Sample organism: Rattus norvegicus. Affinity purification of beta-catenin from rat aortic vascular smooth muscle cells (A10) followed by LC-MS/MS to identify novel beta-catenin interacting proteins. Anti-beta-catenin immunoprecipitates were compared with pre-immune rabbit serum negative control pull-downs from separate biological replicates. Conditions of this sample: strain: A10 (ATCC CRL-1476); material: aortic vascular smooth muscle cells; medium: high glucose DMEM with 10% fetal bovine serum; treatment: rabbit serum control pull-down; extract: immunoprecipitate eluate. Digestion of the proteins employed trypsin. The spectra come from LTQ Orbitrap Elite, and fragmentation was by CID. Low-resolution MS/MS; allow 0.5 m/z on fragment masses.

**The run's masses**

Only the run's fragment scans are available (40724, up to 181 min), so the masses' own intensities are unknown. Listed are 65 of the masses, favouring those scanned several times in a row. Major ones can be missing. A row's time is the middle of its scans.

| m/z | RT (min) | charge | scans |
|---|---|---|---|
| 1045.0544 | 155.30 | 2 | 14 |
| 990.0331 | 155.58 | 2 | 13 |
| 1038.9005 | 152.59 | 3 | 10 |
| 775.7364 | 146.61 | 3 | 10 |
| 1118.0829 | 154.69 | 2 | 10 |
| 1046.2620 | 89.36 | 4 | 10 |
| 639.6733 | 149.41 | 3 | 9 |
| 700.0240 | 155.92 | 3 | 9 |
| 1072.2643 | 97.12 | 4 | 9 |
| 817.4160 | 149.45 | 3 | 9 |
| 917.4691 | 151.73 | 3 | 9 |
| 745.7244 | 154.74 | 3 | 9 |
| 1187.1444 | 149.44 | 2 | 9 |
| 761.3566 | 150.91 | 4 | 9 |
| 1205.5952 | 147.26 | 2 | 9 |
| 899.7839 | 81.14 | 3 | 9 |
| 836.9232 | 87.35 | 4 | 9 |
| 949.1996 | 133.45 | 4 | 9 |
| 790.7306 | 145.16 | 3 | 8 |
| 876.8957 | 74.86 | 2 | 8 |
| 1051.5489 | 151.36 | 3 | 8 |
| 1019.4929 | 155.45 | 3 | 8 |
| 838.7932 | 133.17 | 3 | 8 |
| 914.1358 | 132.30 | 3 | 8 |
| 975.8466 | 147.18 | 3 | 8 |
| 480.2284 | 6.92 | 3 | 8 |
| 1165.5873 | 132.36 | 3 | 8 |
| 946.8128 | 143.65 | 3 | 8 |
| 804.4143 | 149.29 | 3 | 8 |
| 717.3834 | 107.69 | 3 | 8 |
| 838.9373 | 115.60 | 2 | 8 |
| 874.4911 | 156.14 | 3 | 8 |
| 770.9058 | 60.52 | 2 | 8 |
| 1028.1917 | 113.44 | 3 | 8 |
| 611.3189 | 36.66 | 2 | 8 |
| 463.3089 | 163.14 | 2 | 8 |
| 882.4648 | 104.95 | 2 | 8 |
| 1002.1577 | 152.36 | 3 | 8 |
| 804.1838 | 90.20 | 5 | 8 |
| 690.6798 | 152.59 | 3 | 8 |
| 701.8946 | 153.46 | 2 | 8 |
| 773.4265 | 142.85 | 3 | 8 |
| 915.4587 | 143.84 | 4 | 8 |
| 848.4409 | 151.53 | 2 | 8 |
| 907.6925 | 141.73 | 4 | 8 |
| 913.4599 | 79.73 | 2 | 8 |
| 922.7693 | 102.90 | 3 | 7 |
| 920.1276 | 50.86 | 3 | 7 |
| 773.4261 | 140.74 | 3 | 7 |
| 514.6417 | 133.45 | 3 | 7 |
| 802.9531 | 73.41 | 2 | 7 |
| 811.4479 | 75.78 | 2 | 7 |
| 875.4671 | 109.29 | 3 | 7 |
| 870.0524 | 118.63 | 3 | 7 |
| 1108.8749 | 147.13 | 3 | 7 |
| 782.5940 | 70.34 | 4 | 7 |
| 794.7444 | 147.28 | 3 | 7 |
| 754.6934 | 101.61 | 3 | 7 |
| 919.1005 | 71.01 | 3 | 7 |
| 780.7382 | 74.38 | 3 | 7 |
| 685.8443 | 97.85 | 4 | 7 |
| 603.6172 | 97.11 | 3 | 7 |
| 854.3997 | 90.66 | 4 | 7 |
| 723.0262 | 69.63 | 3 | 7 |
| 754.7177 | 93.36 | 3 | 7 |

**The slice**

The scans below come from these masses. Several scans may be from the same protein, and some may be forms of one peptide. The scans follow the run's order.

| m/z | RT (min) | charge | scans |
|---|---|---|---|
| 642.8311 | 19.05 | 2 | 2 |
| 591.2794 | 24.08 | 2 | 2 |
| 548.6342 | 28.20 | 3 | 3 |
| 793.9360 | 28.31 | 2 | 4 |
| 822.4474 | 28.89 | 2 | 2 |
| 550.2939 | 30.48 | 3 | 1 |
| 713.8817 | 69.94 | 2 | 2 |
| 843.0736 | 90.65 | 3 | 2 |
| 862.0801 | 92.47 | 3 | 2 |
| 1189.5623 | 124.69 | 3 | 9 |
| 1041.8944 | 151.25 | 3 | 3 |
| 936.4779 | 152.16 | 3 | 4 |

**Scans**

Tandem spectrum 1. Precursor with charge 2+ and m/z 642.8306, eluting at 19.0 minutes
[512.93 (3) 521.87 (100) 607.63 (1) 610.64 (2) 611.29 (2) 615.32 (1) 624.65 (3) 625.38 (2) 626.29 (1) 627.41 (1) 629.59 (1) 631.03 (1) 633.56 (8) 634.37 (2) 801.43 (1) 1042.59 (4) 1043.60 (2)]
Top hit: LEPGSGAEAQAVR, 60%; anything else, 40%
Fragment matches: y11++ 521.87, precursor-H2O++ 633.56, y11 1042.59, y11-H2O++ 512.93, y11 isotope 1043.60

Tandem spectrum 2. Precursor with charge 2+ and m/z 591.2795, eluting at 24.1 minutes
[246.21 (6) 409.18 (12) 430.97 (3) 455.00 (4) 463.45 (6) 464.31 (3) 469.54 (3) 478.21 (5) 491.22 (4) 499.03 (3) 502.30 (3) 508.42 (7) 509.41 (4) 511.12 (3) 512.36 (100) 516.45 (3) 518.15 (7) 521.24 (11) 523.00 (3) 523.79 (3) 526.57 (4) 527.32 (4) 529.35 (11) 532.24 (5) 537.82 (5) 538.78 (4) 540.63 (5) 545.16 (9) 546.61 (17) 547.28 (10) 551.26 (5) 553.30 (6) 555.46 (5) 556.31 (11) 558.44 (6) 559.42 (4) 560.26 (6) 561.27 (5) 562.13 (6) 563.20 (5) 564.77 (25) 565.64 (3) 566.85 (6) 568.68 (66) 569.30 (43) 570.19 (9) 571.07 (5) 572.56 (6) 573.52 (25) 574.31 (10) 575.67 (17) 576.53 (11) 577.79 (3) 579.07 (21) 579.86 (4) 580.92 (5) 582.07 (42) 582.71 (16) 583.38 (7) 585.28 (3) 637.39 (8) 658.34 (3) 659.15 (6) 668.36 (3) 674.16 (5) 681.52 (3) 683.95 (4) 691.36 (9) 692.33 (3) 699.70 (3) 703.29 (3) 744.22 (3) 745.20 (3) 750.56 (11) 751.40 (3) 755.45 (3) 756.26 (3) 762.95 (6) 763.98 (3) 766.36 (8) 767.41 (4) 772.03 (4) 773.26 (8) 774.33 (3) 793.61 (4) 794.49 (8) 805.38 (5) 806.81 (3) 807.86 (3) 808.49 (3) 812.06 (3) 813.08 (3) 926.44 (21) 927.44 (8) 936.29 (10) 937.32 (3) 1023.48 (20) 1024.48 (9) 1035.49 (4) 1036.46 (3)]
Top hit: (cam)-TPC(cam)EEVYVK, 90%
Fragment matches: y8++ 512.36, precursor-H2O++ 582.07, y7 926.44, y8 1023.48, y3 409.18, b7 936.29, y8 isotope 1024.48, b4 545.16, y5 637.39, b6 773.26, y6 766.36, y7 isotope 927.44, y2 246.21, b5 674.16, y4-NH3 491.22, y6 isotope 767.41, b8 1035.49, b7 isotope 937.32, b6 isotope 774.33

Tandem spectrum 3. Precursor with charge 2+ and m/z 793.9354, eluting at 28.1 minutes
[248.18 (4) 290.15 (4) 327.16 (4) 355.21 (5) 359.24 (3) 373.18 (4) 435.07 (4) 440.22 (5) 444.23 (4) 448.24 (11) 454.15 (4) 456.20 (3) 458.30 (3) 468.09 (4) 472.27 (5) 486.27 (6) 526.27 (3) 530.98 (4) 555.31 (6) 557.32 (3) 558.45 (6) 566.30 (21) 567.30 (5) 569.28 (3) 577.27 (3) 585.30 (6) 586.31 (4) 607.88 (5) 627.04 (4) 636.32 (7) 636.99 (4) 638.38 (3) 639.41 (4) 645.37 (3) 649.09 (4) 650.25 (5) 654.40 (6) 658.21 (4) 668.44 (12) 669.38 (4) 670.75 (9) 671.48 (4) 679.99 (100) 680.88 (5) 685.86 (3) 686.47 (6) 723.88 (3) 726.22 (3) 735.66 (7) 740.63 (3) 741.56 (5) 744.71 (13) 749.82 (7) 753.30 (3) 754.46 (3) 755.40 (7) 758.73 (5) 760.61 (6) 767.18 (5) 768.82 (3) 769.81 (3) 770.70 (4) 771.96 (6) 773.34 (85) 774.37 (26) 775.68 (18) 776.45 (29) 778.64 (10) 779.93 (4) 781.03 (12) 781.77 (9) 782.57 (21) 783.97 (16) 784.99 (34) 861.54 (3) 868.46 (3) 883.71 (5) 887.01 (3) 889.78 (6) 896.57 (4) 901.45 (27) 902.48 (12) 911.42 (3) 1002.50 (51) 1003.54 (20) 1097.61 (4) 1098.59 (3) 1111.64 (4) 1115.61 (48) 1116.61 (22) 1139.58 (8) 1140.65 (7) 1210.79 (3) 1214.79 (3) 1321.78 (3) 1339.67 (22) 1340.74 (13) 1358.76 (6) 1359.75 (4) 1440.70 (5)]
Top hit: VESGVLTKPVEAETK, 99%
Fragment matches: y13++ 679.99, y7 773.34, y9 1002.50, y10 1115.61, precursor-H2O++ 784.99, y8 901.45, y7 isotope 774.37, b13 1339.67, y10 isotope 1116.61, y9 isotope 1003.54, y14++ 744.71, b7-H2O 668.44, y8 isotope 902.48, y4 448.24, y13-H2O++ or b13++ 670.75, b11 1139.58, y7-H2O 755.40, b11 isotope 1140.65, b6 585.30, b7 686.47, y13 1358.76, b4-H2O 355.21, b5 472.27, b14 1440.70, a11 1111.64, y2 248.18, b7-H2O isotope 669.38, a5 444.23, y10-H2O 1097.61, y13 isotope 1359.75, b5-H2O 454.15, b4 373.18, a6 557.32, b9 911.42, y5 577.27, y3-H2O 359.24

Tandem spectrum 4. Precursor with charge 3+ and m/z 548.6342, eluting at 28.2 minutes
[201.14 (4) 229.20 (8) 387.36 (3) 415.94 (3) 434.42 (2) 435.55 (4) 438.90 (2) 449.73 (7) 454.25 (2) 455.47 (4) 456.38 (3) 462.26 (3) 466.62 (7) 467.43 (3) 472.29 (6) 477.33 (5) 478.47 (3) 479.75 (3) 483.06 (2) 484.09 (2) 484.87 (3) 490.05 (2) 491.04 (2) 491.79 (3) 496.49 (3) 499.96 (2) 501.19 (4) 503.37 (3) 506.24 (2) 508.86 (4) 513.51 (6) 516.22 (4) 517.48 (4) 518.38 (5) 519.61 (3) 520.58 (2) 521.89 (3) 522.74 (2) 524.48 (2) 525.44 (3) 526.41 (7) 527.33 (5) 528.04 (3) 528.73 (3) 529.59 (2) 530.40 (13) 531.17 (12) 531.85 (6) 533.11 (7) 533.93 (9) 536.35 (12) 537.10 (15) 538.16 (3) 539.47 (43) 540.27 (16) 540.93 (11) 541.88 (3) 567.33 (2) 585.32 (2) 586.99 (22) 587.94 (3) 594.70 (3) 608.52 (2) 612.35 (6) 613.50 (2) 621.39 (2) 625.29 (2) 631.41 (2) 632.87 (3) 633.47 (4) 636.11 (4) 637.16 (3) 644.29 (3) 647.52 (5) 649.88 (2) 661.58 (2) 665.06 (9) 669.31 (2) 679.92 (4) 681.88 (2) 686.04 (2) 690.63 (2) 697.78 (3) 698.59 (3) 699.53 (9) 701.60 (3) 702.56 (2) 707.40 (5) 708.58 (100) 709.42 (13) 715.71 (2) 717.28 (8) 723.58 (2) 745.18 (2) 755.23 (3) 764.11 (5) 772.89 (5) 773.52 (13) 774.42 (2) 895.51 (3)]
Against scan 3, this peptide measures about 57.02 Da heavier. Shared peaks include that scan's b5, b6 and y7. Moved by the same mass, divided by the ion's charge: that scan's y13++ to 708.58.
Top hit: VESGVLTK(cam)PVEAETK, 50%; VESGVLTKPVEAE(cam)TK, 15%; VESGVLTKPVE(cam)AETK, 5%; anything else, 30%
The site of the modification is ambiguous.
Fragment matches for the leading candidate: y13++ 708.58, y10++ 586.99, y7 773.52, y9++ 530.40, y12++ 665.06, b2 229.20, b5 472.29, y7 isotope 774.42, b6 585.32

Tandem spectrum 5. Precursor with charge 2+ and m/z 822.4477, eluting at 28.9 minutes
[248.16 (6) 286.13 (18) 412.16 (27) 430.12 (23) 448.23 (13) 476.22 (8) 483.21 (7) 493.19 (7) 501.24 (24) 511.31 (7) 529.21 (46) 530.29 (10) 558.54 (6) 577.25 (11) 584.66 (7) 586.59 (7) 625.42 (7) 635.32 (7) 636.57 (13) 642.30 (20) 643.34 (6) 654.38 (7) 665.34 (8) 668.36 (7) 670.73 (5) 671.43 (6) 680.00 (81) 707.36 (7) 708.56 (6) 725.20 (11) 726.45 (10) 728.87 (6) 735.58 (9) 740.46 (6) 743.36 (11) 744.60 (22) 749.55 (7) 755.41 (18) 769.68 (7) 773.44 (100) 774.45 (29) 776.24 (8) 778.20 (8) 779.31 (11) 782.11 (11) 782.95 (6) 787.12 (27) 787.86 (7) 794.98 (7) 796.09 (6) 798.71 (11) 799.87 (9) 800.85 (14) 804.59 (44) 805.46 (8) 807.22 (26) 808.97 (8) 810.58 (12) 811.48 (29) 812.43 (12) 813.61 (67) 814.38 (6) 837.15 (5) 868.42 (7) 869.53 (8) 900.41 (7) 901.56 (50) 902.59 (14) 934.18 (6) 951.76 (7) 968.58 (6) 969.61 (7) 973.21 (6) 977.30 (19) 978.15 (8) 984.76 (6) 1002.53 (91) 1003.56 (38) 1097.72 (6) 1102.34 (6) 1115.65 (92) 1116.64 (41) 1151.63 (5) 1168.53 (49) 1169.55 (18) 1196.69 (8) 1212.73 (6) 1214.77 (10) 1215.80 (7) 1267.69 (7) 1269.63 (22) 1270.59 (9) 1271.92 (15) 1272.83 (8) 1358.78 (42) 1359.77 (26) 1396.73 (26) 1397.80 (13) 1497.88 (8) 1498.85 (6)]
Compared with scan 3, this peptide measures about 57.02 Da heavier. Recurring here: scan 3's y5, y7, y8, y9, y10, y13, y13++ and y14++. Shifted by that mass: scan 3's b4 to 430.12, b5 to 529.21, b6 to 642.30, b7 to 743.36, b9 to 968.58.
Top hit: (cam)-VESGVLTKPVEAETK, 75%; VE(cam)SGVLTKPVEAETK, 5%; anything else, 20%
The site of the modification is ambiguous.
Fragment matches for the leading candidate: y7 773.44, y10 1115.65, y9 1002.53, y13++ 680.00, precursor-H2O++ 813.61, y8 901.56, b5 529.21, y13 1358.78, y10 isotope 1116.64, y9 isotope 1003.56, y7 isotope 774.45, b4-H2O 412.16, y13 isotope 1359.77, b13 1396.73, a5 501.24, b4 430.12, y14++ 744.60, b6 642.30, y7-H2O 755.41, b2 286.13, y8 isotope 902.59, b13 isotope 1397.80, y4 448.23, y12++ 636.57, y5 577.25, b7 743.36, y11 1214.77, b5 isotope 530.29, y14-H2O++ 735.58, b11 1196.69, b14 1497.88, y11 isotope 1215.80, b5-H2O 511.31, b12 1267.69, b6 isotope 643.34, b9 968.58, b14 isotope 1498.85, y2 248.16

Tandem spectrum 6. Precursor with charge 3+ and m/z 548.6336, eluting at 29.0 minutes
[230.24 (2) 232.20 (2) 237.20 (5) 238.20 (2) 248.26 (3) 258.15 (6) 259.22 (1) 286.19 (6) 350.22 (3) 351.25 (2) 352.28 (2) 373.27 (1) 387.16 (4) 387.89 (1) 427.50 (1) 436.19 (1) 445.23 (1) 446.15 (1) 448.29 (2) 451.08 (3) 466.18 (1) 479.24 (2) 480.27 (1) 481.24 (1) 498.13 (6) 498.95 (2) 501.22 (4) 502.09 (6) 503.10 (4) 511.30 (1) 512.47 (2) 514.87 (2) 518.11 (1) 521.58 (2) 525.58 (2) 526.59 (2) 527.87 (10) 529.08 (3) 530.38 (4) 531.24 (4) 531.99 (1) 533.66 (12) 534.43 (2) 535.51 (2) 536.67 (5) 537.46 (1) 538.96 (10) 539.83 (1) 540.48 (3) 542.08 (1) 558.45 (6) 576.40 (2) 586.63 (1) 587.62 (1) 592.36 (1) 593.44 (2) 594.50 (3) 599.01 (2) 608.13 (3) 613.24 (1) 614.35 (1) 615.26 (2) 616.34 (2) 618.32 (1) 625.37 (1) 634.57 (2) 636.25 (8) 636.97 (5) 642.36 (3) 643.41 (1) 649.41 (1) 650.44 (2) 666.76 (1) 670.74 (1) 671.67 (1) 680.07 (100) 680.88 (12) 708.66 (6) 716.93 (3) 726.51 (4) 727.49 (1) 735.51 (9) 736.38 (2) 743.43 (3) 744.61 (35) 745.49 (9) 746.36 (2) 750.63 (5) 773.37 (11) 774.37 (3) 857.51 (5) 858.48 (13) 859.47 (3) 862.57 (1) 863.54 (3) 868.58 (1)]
Against scan 3, this peptide measures about 57.02 Da heavier. The peaks in common include scan 3's y2, y7, y13++ and y14++. Shifted by that mass: scan 3's b6 to 642.36, b7 to 743.43.
Top hit: (cam)-VESGVLTKPVEAETK, 75%; anything else, 25%
Fragment matches: y13++ 680.07, y14++ 744.61, y7 773.37, y14-H2O++ 735.51, y12++ 636.25, a2 258.15, y10++ 558.45, b2 286.19, y7++ 387.16, y7 isotope 774.37, b7 743.43, b6 642.36, y2 248.26, b6 isotope 643.41

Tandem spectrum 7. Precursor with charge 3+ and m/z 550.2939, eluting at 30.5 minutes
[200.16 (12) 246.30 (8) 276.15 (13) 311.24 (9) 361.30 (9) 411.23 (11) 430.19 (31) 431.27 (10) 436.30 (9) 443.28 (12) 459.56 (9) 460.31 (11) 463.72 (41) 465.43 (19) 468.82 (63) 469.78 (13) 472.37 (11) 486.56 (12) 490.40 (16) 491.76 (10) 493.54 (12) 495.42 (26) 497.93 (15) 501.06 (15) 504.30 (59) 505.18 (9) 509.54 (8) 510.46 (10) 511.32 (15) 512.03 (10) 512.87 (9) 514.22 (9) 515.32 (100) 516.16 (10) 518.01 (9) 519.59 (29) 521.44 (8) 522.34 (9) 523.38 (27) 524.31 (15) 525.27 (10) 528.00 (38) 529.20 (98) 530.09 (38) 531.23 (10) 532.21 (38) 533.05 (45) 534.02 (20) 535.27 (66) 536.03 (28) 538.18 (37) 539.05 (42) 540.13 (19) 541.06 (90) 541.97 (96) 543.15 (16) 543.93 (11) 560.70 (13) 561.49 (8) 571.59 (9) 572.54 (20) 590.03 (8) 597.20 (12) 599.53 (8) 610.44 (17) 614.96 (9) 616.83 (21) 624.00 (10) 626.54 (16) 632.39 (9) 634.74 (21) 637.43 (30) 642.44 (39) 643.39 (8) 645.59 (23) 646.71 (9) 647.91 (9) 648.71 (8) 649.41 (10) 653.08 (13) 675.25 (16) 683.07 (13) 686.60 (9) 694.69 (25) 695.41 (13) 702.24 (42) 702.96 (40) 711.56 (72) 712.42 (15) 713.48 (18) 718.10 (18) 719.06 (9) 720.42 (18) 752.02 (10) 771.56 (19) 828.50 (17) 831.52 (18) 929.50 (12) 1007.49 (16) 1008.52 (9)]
Top hit: (cam)-EATC(cam)SLVLKTQVSR, 35%; anything else, 65%
Fragment matches: b12++ 694.69, y7 831.52, y9++ 522.34, y3 361.30, b9-H2O++ 521.44

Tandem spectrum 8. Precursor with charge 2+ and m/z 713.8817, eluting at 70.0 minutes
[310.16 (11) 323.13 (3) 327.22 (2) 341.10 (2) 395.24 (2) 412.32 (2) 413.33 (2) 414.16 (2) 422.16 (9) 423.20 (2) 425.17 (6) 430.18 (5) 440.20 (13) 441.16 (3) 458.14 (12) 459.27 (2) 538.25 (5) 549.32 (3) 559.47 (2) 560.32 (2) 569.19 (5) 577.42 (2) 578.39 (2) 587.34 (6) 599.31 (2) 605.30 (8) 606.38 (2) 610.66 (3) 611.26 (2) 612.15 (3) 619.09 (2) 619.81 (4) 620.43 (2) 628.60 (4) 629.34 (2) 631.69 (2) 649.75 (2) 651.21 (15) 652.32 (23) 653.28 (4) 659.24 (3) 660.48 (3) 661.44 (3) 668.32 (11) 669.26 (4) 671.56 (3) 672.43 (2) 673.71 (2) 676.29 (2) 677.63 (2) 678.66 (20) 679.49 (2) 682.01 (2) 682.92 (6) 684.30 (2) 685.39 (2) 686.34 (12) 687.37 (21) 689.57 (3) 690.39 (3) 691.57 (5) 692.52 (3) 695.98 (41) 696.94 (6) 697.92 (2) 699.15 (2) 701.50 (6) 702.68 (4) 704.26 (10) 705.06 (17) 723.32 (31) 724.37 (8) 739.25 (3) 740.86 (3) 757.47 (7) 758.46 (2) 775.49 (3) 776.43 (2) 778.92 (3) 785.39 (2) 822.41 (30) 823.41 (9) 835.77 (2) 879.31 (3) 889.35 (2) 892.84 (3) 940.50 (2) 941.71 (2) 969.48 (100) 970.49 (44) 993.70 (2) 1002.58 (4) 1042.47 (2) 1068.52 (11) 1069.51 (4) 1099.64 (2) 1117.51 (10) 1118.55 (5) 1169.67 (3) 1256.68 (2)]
Top hit: LGSTVFVANLDYK, 99%
Fragment matches: y8 969.48, y8 isotope 970.49, y6 723.32, y7 822.41, y5 652.32, b7-NH3 687.37, precursor-H2O++ 705.06, b5-H2O 440.20, b7-H2O 686.34, b5 458.14, y9 1068.52, y2 310.16, b7 704.26, b11 1117.51, y7 isotope 823.41, b6 605.30, y6 isotope 724.37, b8-H2O 757.47, b6-H2O 587.34, y3 425.17, y4 538.25, b11 isotope 1118.55, a5 430.18, y9 isotope 1069.51, b10 1002.58, y5 isotope 653.28, b8 775.49, b5-H2O isotope 441.16, y10 1169.67, b6 isotope 606.38, b9 889.35, b8-H2O isotope 758.46, b5 isotope 459.27, b4-H2O 341.10, b8 isotope 776.43

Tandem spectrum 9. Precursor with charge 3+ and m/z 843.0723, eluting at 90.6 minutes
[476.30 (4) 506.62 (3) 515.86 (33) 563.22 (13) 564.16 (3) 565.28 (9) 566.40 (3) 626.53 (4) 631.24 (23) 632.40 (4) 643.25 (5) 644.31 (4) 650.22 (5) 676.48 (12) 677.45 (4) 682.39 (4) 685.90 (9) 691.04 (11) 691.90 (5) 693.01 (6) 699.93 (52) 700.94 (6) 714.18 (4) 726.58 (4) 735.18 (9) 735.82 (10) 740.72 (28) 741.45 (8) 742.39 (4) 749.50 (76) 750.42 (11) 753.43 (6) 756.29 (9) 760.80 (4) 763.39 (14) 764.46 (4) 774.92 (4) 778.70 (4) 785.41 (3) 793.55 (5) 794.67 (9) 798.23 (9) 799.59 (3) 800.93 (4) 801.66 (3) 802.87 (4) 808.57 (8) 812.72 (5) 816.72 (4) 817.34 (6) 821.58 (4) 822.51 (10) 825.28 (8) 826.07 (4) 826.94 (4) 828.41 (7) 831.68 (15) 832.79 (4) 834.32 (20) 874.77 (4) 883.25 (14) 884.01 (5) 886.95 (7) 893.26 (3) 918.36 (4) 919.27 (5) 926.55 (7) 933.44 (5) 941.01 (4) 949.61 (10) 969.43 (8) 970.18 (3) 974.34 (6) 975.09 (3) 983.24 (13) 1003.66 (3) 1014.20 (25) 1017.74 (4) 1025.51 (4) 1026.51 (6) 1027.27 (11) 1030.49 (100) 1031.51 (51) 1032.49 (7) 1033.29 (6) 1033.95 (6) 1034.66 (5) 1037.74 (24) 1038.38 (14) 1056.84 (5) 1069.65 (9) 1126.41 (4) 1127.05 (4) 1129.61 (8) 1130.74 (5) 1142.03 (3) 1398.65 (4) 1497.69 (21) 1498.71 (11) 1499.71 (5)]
Top hit: FNDEHIPDSPFVVPVASLSDDAR, 99%
Fragment matches: y10 1030.49, b13++ 749.50, b12++ 699.93, y10 isotope 1031.51, y10++ 515.86, b13 1497.69, y8 834.32, b9-NH3 1038.38, y7 763.39, b16++ 883.25, b18++ 983.24, y5 563.22, b13 isotope 1498.71, b12-H2O++ 691.04, b14++ 798.23, y11++ 565.28, b6 756.29, y11 1129.61, b17++ 926.55, y8-NH3 817.34, b19++ 1026.51, b5 643.25, b11++ 650.22, y9 933.44, y11 isotope 1130.74, y7 isotope 764.46, b12 1398.65, y4 476.30, y5 isotope 564.16

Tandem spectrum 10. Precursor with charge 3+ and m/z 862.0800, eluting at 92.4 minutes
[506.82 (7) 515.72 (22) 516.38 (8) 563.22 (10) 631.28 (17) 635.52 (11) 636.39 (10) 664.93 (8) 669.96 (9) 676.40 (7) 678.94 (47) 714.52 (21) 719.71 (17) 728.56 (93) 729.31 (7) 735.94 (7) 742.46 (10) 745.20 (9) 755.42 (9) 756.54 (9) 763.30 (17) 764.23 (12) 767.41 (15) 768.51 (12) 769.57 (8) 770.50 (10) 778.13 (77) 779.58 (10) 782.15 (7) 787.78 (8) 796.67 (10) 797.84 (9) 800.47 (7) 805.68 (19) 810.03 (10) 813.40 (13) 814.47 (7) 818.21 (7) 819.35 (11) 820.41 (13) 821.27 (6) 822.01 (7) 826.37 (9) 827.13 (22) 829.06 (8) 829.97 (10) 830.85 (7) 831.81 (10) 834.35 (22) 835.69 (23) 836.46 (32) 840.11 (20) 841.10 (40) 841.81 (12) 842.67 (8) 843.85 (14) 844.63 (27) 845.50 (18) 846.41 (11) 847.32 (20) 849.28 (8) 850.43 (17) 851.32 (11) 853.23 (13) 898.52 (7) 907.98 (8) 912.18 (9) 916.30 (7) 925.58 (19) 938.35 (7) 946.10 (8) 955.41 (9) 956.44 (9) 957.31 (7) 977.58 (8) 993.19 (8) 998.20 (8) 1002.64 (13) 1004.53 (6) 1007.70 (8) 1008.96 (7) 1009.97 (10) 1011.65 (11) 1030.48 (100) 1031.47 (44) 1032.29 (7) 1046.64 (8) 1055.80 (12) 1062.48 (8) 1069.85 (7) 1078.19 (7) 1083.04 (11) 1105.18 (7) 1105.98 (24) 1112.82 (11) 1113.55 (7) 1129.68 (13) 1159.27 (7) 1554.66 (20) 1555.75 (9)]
Top hit: not identified

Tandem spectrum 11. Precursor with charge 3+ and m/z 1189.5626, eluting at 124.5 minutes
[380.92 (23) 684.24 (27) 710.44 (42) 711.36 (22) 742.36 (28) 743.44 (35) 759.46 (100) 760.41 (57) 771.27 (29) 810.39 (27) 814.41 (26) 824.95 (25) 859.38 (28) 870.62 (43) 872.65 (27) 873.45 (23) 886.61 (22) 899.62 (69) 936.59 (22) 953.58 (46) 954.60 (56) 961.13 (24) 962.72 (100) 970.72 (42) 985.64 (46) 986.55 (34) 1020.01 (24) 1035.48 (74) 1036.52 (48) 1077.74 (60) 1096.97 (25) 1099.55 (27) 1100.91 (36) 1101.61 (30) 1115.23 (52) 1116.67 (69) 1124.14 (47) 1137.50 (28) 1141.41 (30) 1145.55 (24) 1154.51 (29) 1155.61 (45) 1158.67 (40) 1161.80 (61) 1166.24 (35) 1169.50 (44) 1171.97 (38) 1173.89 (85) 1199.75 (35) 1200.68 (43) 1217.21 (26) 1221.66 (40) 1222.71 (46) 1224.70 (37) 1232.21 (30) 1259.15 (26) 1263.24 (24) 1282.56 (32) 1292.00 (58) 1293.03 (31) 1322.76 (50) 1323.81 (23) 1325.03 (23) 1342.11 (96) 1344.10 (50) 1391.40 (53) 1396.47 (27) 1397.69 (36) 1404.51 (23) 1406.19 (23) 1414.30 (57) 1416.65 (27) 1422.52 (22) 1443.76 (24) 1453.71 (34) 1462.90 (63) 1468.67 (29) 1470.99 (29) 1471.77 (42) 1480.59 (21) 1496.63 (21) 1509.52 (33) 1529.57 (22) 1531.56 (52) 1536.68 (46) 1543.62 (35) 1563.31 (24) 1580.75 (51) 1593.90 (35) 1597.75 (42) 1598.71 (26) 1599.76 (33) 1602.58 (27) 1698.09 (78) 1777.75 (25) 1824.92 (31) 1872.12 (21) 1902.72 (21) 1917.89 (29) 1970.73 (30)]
Top hit: TPEVTC(cam)VVVDVSQDDPEVQFTWYINNEQVR, 90%
Fragment matches: y6 759.46, b21++ 1173.89, y8 1035.48, y21++ 1292.00, y6 isotope 760.41, y10 1322.76, y8 isotope 1036.52, b18++ or b9 985.64, y12 1597.75, y9 1221.66, b11 1199.75, y18++ 1141.41, y6-NH3 742.36, y7 872.65, y12 isotope 1598.71, b24++ 1404.51, y10 isotope 1323.81, b14 1529.57, b8 886.61

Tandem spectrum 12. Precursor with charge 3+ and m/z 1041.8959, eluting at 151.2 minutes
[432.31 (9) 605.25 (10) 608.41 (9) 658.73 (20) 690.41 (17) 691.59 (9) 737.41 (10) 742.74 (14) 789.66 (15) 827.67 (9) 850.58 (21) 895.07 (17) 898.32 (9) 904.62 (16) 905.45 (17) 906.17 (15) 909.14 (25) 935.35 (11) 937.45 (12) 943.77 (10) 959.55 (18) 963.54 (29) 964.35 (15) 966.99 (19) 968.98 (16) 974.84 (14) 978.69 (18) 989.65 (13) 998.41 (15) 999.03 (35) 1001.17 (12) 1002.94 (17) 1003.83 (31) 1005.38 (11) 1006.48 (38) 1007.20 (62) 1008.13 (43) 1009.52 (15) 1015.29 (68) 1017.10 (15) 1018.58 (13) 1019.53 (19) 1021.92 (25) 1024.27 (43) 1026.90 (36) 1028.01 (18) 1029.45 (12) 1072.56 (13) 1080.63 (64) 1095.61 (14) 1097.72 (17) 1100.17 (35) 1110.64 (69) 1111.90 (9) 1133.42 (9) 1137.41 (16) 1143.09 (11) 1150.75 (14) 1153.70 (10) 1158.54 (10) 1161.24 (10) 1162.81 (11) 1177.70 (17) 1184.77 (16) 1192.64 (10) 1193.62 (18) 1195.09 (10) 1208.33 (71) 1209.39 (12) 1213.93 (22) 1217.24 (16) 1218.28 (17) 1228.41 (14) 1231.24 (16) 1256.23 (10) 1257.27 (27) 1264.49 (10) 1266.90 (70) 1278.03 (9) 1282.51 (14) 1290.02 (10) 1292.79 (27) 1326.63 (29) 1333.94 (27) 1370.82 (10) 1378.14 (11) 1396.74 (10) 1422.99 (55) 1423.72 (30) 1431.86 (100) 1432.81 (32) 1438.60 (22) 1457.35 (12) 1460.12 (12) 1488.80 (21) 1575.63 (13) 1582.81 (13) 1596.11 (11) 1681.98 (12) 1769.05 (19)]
Top hit: FVSRFTQEIFAFLISLIFIYETFYK with an M+1 precursor, 99%
Fragment matches: y8 1110.64, b18++ 1080.63, b17++ 1007.20, y11 1423.72, y7 963.54, b11 1326.63, b22++ 1333.94, b14++ or y6 850.58, y19++ 1193.62, b19++ 1137.41, y7 isotope 964.35, b12++ 737.41

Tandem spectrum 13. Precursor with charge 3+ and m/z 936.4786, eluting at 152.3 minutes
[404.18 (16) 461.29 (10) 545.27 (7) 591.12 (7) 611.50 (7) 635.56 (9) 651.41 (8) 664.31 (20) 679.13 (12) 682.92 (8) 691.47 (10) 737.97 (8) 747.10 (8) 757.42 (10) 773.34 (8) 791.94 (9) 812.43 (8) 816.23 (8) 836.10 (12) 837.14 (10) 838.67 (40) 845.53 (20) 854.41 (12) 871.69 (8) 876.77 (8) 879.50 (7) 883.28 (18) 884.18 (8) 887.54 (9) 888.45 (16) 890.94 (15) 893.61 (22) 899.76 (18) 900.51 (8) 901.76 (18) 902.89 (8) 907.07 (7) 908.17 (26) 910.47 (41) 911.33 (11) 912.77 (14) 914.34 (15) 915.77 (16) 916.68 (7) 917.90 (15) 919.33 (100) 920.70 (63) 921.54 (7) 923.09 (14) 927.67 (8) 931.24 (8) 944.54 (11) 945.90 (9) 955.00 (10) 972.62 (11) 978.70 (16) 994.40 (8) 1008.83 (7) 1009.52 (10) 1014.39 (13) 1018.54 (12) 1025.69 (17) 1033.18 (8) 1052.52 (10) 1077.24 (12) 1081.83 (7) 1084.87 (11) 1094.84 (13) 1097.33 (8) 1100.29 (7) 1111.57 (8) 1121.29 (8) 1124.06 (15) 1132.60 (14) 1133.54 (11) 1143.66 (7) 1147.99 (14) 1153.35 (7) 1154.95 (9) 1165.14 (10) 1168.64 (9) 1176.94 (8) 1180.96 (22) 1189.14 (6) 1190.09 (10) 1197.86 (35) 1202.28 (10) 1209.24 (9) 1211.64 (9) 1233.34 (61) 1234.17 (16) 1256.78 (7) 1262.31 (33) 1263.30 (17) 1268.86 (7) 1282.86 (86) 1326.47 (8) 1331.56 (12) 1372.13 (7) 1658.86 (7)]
Top hit: (cam)-VQYTAYEEGVHLVEVLYDEVAVPK, 65%; VQYTAYEEGVH(cam)LVEVLYDEVAVPK, 10%; VQYTAYEEGVHLVE(cam)VLYDEVAVPK, 5%; anything else, 20%
The site of the modification is ambiguous.
Fragment matches for the leading candidate: b22++ 1282.86, y8 920.70, b21++ 1233.34, b14++ 838.67, b20++ 1197.86, y22++ 1262.31, y21++ 1180.96, y10 1132.60, b19++ 1147.99, y19++ 1094.84, b23++ 1331.56, y10 isotope 1133.54, b16++ 944.54, y7 757.42, y20-H2O++ 1121.29, y23++ 1326.47, b14-NH3 1658.86, y8 isotope 921.54

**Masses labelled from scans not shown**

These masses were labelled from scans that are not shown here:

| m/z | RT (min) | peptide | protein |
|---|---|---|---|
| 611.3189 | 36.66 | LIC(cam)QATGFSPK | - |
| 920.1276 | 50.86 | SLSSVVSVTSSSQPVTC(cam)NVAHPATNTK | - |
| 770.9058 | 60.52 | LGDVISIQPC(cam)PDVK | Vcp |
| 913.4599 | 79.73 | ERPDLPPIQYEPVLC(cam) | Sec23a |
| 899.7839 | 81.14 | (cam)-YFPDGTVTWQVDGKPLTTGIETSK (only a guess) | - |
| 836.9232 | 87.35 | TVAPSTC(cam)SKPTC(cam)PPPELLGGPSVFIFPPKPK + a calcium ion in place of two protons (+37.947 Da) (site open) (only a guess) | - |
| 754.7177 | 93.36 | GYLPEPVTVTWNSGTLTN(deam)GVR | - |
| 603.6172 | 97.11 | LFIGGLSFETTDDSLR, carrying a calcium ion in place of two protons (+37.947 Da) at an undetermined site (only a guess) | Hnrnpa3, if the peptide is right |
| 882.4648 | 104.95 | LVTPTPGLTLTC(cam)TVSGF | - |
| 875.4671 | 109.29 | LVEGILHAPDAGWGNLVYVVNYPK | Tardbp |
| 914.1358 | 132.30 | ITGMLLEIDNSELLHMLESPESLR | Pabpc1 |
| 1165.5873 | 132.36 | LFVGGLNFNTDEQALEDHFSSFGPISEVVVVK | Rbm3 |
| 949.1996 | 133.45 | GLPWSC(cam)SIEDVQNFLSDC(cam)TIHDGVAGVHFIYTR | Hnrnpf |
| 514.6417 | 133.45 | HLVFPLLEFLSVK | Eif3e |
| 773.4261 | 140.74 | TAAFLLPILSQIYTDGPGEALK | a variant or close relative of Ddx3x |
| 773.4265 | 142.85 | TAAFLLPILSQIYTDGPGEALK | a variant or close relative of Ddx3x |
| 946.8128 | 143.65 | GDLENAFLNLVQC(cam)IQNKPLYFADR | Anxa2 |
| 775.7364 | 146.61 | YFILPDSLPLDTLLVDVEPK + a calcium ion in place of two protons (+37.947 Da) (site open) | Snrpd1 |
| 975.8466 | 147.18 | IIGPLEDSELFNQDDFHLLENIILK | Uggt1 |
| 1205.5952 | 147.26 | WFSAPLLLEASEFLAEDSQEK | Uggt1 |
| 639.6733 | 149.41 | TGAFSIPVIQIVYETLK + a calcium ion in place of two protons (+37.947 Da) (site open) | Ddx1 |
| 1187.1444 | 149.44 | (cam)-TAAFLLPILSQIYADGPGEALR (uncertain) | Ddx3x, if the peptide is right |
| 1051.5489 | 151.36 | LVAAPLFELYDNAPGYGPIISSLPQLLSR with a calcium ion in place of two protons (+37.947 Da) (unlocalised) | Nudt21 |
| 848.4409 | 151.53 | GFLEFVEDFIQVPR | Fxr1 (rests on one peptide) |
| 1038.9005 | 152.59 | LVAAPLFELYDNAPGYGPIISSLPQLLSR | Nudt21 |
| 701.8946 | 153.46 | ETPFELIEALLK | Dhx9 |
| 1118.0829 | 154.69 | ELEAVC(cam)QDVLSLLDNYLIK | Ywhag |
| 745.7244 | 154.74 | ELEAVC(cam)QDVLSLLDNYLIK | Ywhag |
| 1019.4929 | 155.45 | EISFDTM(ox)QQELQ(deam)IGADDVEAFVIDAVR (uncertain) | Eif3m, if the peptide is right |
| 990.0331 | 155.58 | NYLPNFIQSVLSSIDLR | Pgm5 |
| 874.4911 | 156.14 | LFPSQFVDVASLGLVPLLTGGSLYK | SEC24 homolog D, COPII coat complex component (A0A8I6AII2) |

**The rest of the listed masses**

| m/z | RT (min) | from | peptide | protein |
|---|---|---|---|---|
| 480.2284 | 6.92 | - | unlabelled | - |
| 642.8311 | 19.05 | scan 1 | LEPGSGAEAQAVR (uncertain) | Flnc, if the peptide is right |
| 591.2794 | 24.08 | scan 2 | (cam)-TPC(cam)EEVYVK | Flnc |
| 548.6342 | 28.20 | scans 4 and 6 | (cam)-VESGVLTKPVEAETK (uncertain) | - |
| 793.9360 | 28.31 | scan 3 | VESGVLTKPVEAETK | - |
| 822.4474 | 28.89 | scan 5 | (cam)-VESGVLTKPVEAETK (uncertain) | - |
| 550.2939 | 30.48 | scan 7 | (cam)-EATC(cam)SLVLKTQVSR (only a guess) | Fstl3, if the peptide is right |
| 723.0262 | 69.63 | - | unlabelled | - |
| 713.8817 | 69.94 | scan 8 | LGSTVFVANLDYK | Hnrnpm |
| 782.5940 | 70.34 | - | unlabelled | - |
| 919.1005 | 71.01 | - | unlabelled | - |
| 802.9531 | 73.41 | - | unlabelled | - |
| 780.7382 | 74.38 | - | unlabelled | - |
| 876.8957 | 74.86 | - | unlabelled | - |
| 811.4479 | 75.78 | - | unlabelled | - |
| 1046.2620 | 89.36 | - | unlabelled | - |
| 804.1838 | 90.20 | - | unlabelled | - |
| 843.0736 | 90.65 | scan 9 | FNDEHIPDSPFVVPVASLSDDAR | Flnc |
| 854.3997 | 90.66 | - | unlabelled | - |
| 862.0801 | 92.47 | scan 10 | unlabelled | - |
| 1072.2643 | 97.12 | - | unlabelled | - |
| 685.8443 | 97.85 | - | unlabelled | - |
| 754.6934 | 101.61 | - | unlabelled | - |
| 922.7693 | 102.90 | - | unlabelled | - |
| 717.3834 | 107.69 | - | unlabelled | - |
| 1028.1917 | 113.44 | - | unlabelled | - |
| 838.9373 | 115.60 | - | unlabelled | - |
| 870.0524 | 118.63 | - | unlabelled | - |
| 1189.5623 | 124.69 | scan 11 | TPEVTC(cam)VVVDVSQDDPEVQFTWYINNEQVR | - |
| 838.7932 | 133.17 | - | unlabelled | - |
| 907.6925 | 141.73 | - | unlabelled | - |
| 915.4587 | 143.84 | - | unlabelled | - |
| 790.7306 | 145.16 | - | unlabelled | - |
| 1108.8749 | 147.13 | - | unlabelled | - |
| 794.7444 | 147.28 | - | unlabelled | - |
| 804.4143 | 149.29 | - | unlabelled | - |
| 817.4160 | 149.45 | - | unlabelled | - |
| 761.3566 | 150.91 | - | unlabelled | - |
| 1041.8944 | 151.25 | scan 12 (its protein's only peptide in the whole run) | FVSRFTQEIFAFLISLIFIYETFYK with an M+1 precursor | Slc4a2 (rests on one peptide) |
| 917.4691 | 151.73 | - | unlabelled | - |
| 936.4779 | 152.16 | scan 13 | (cam)-VQYTAYEEGVHLVEVLYDEVAVPK (uncertain) | Flnc, if the peptide is right |
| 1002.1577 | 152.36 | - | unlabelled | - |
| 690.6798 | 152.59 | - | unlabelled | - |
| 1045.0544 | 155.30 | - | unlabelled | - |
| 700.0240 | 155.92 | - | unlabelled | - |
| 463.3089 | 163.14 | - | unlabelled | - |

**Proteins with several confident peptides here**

- Scans 2 and 9: 2 peptides of Filamin-C (Flnc, D3ZHA0). These scans cover residues 2388-2410 and 2678-2686 of its 2726 residues. Scans 1 and 13 may belong here too.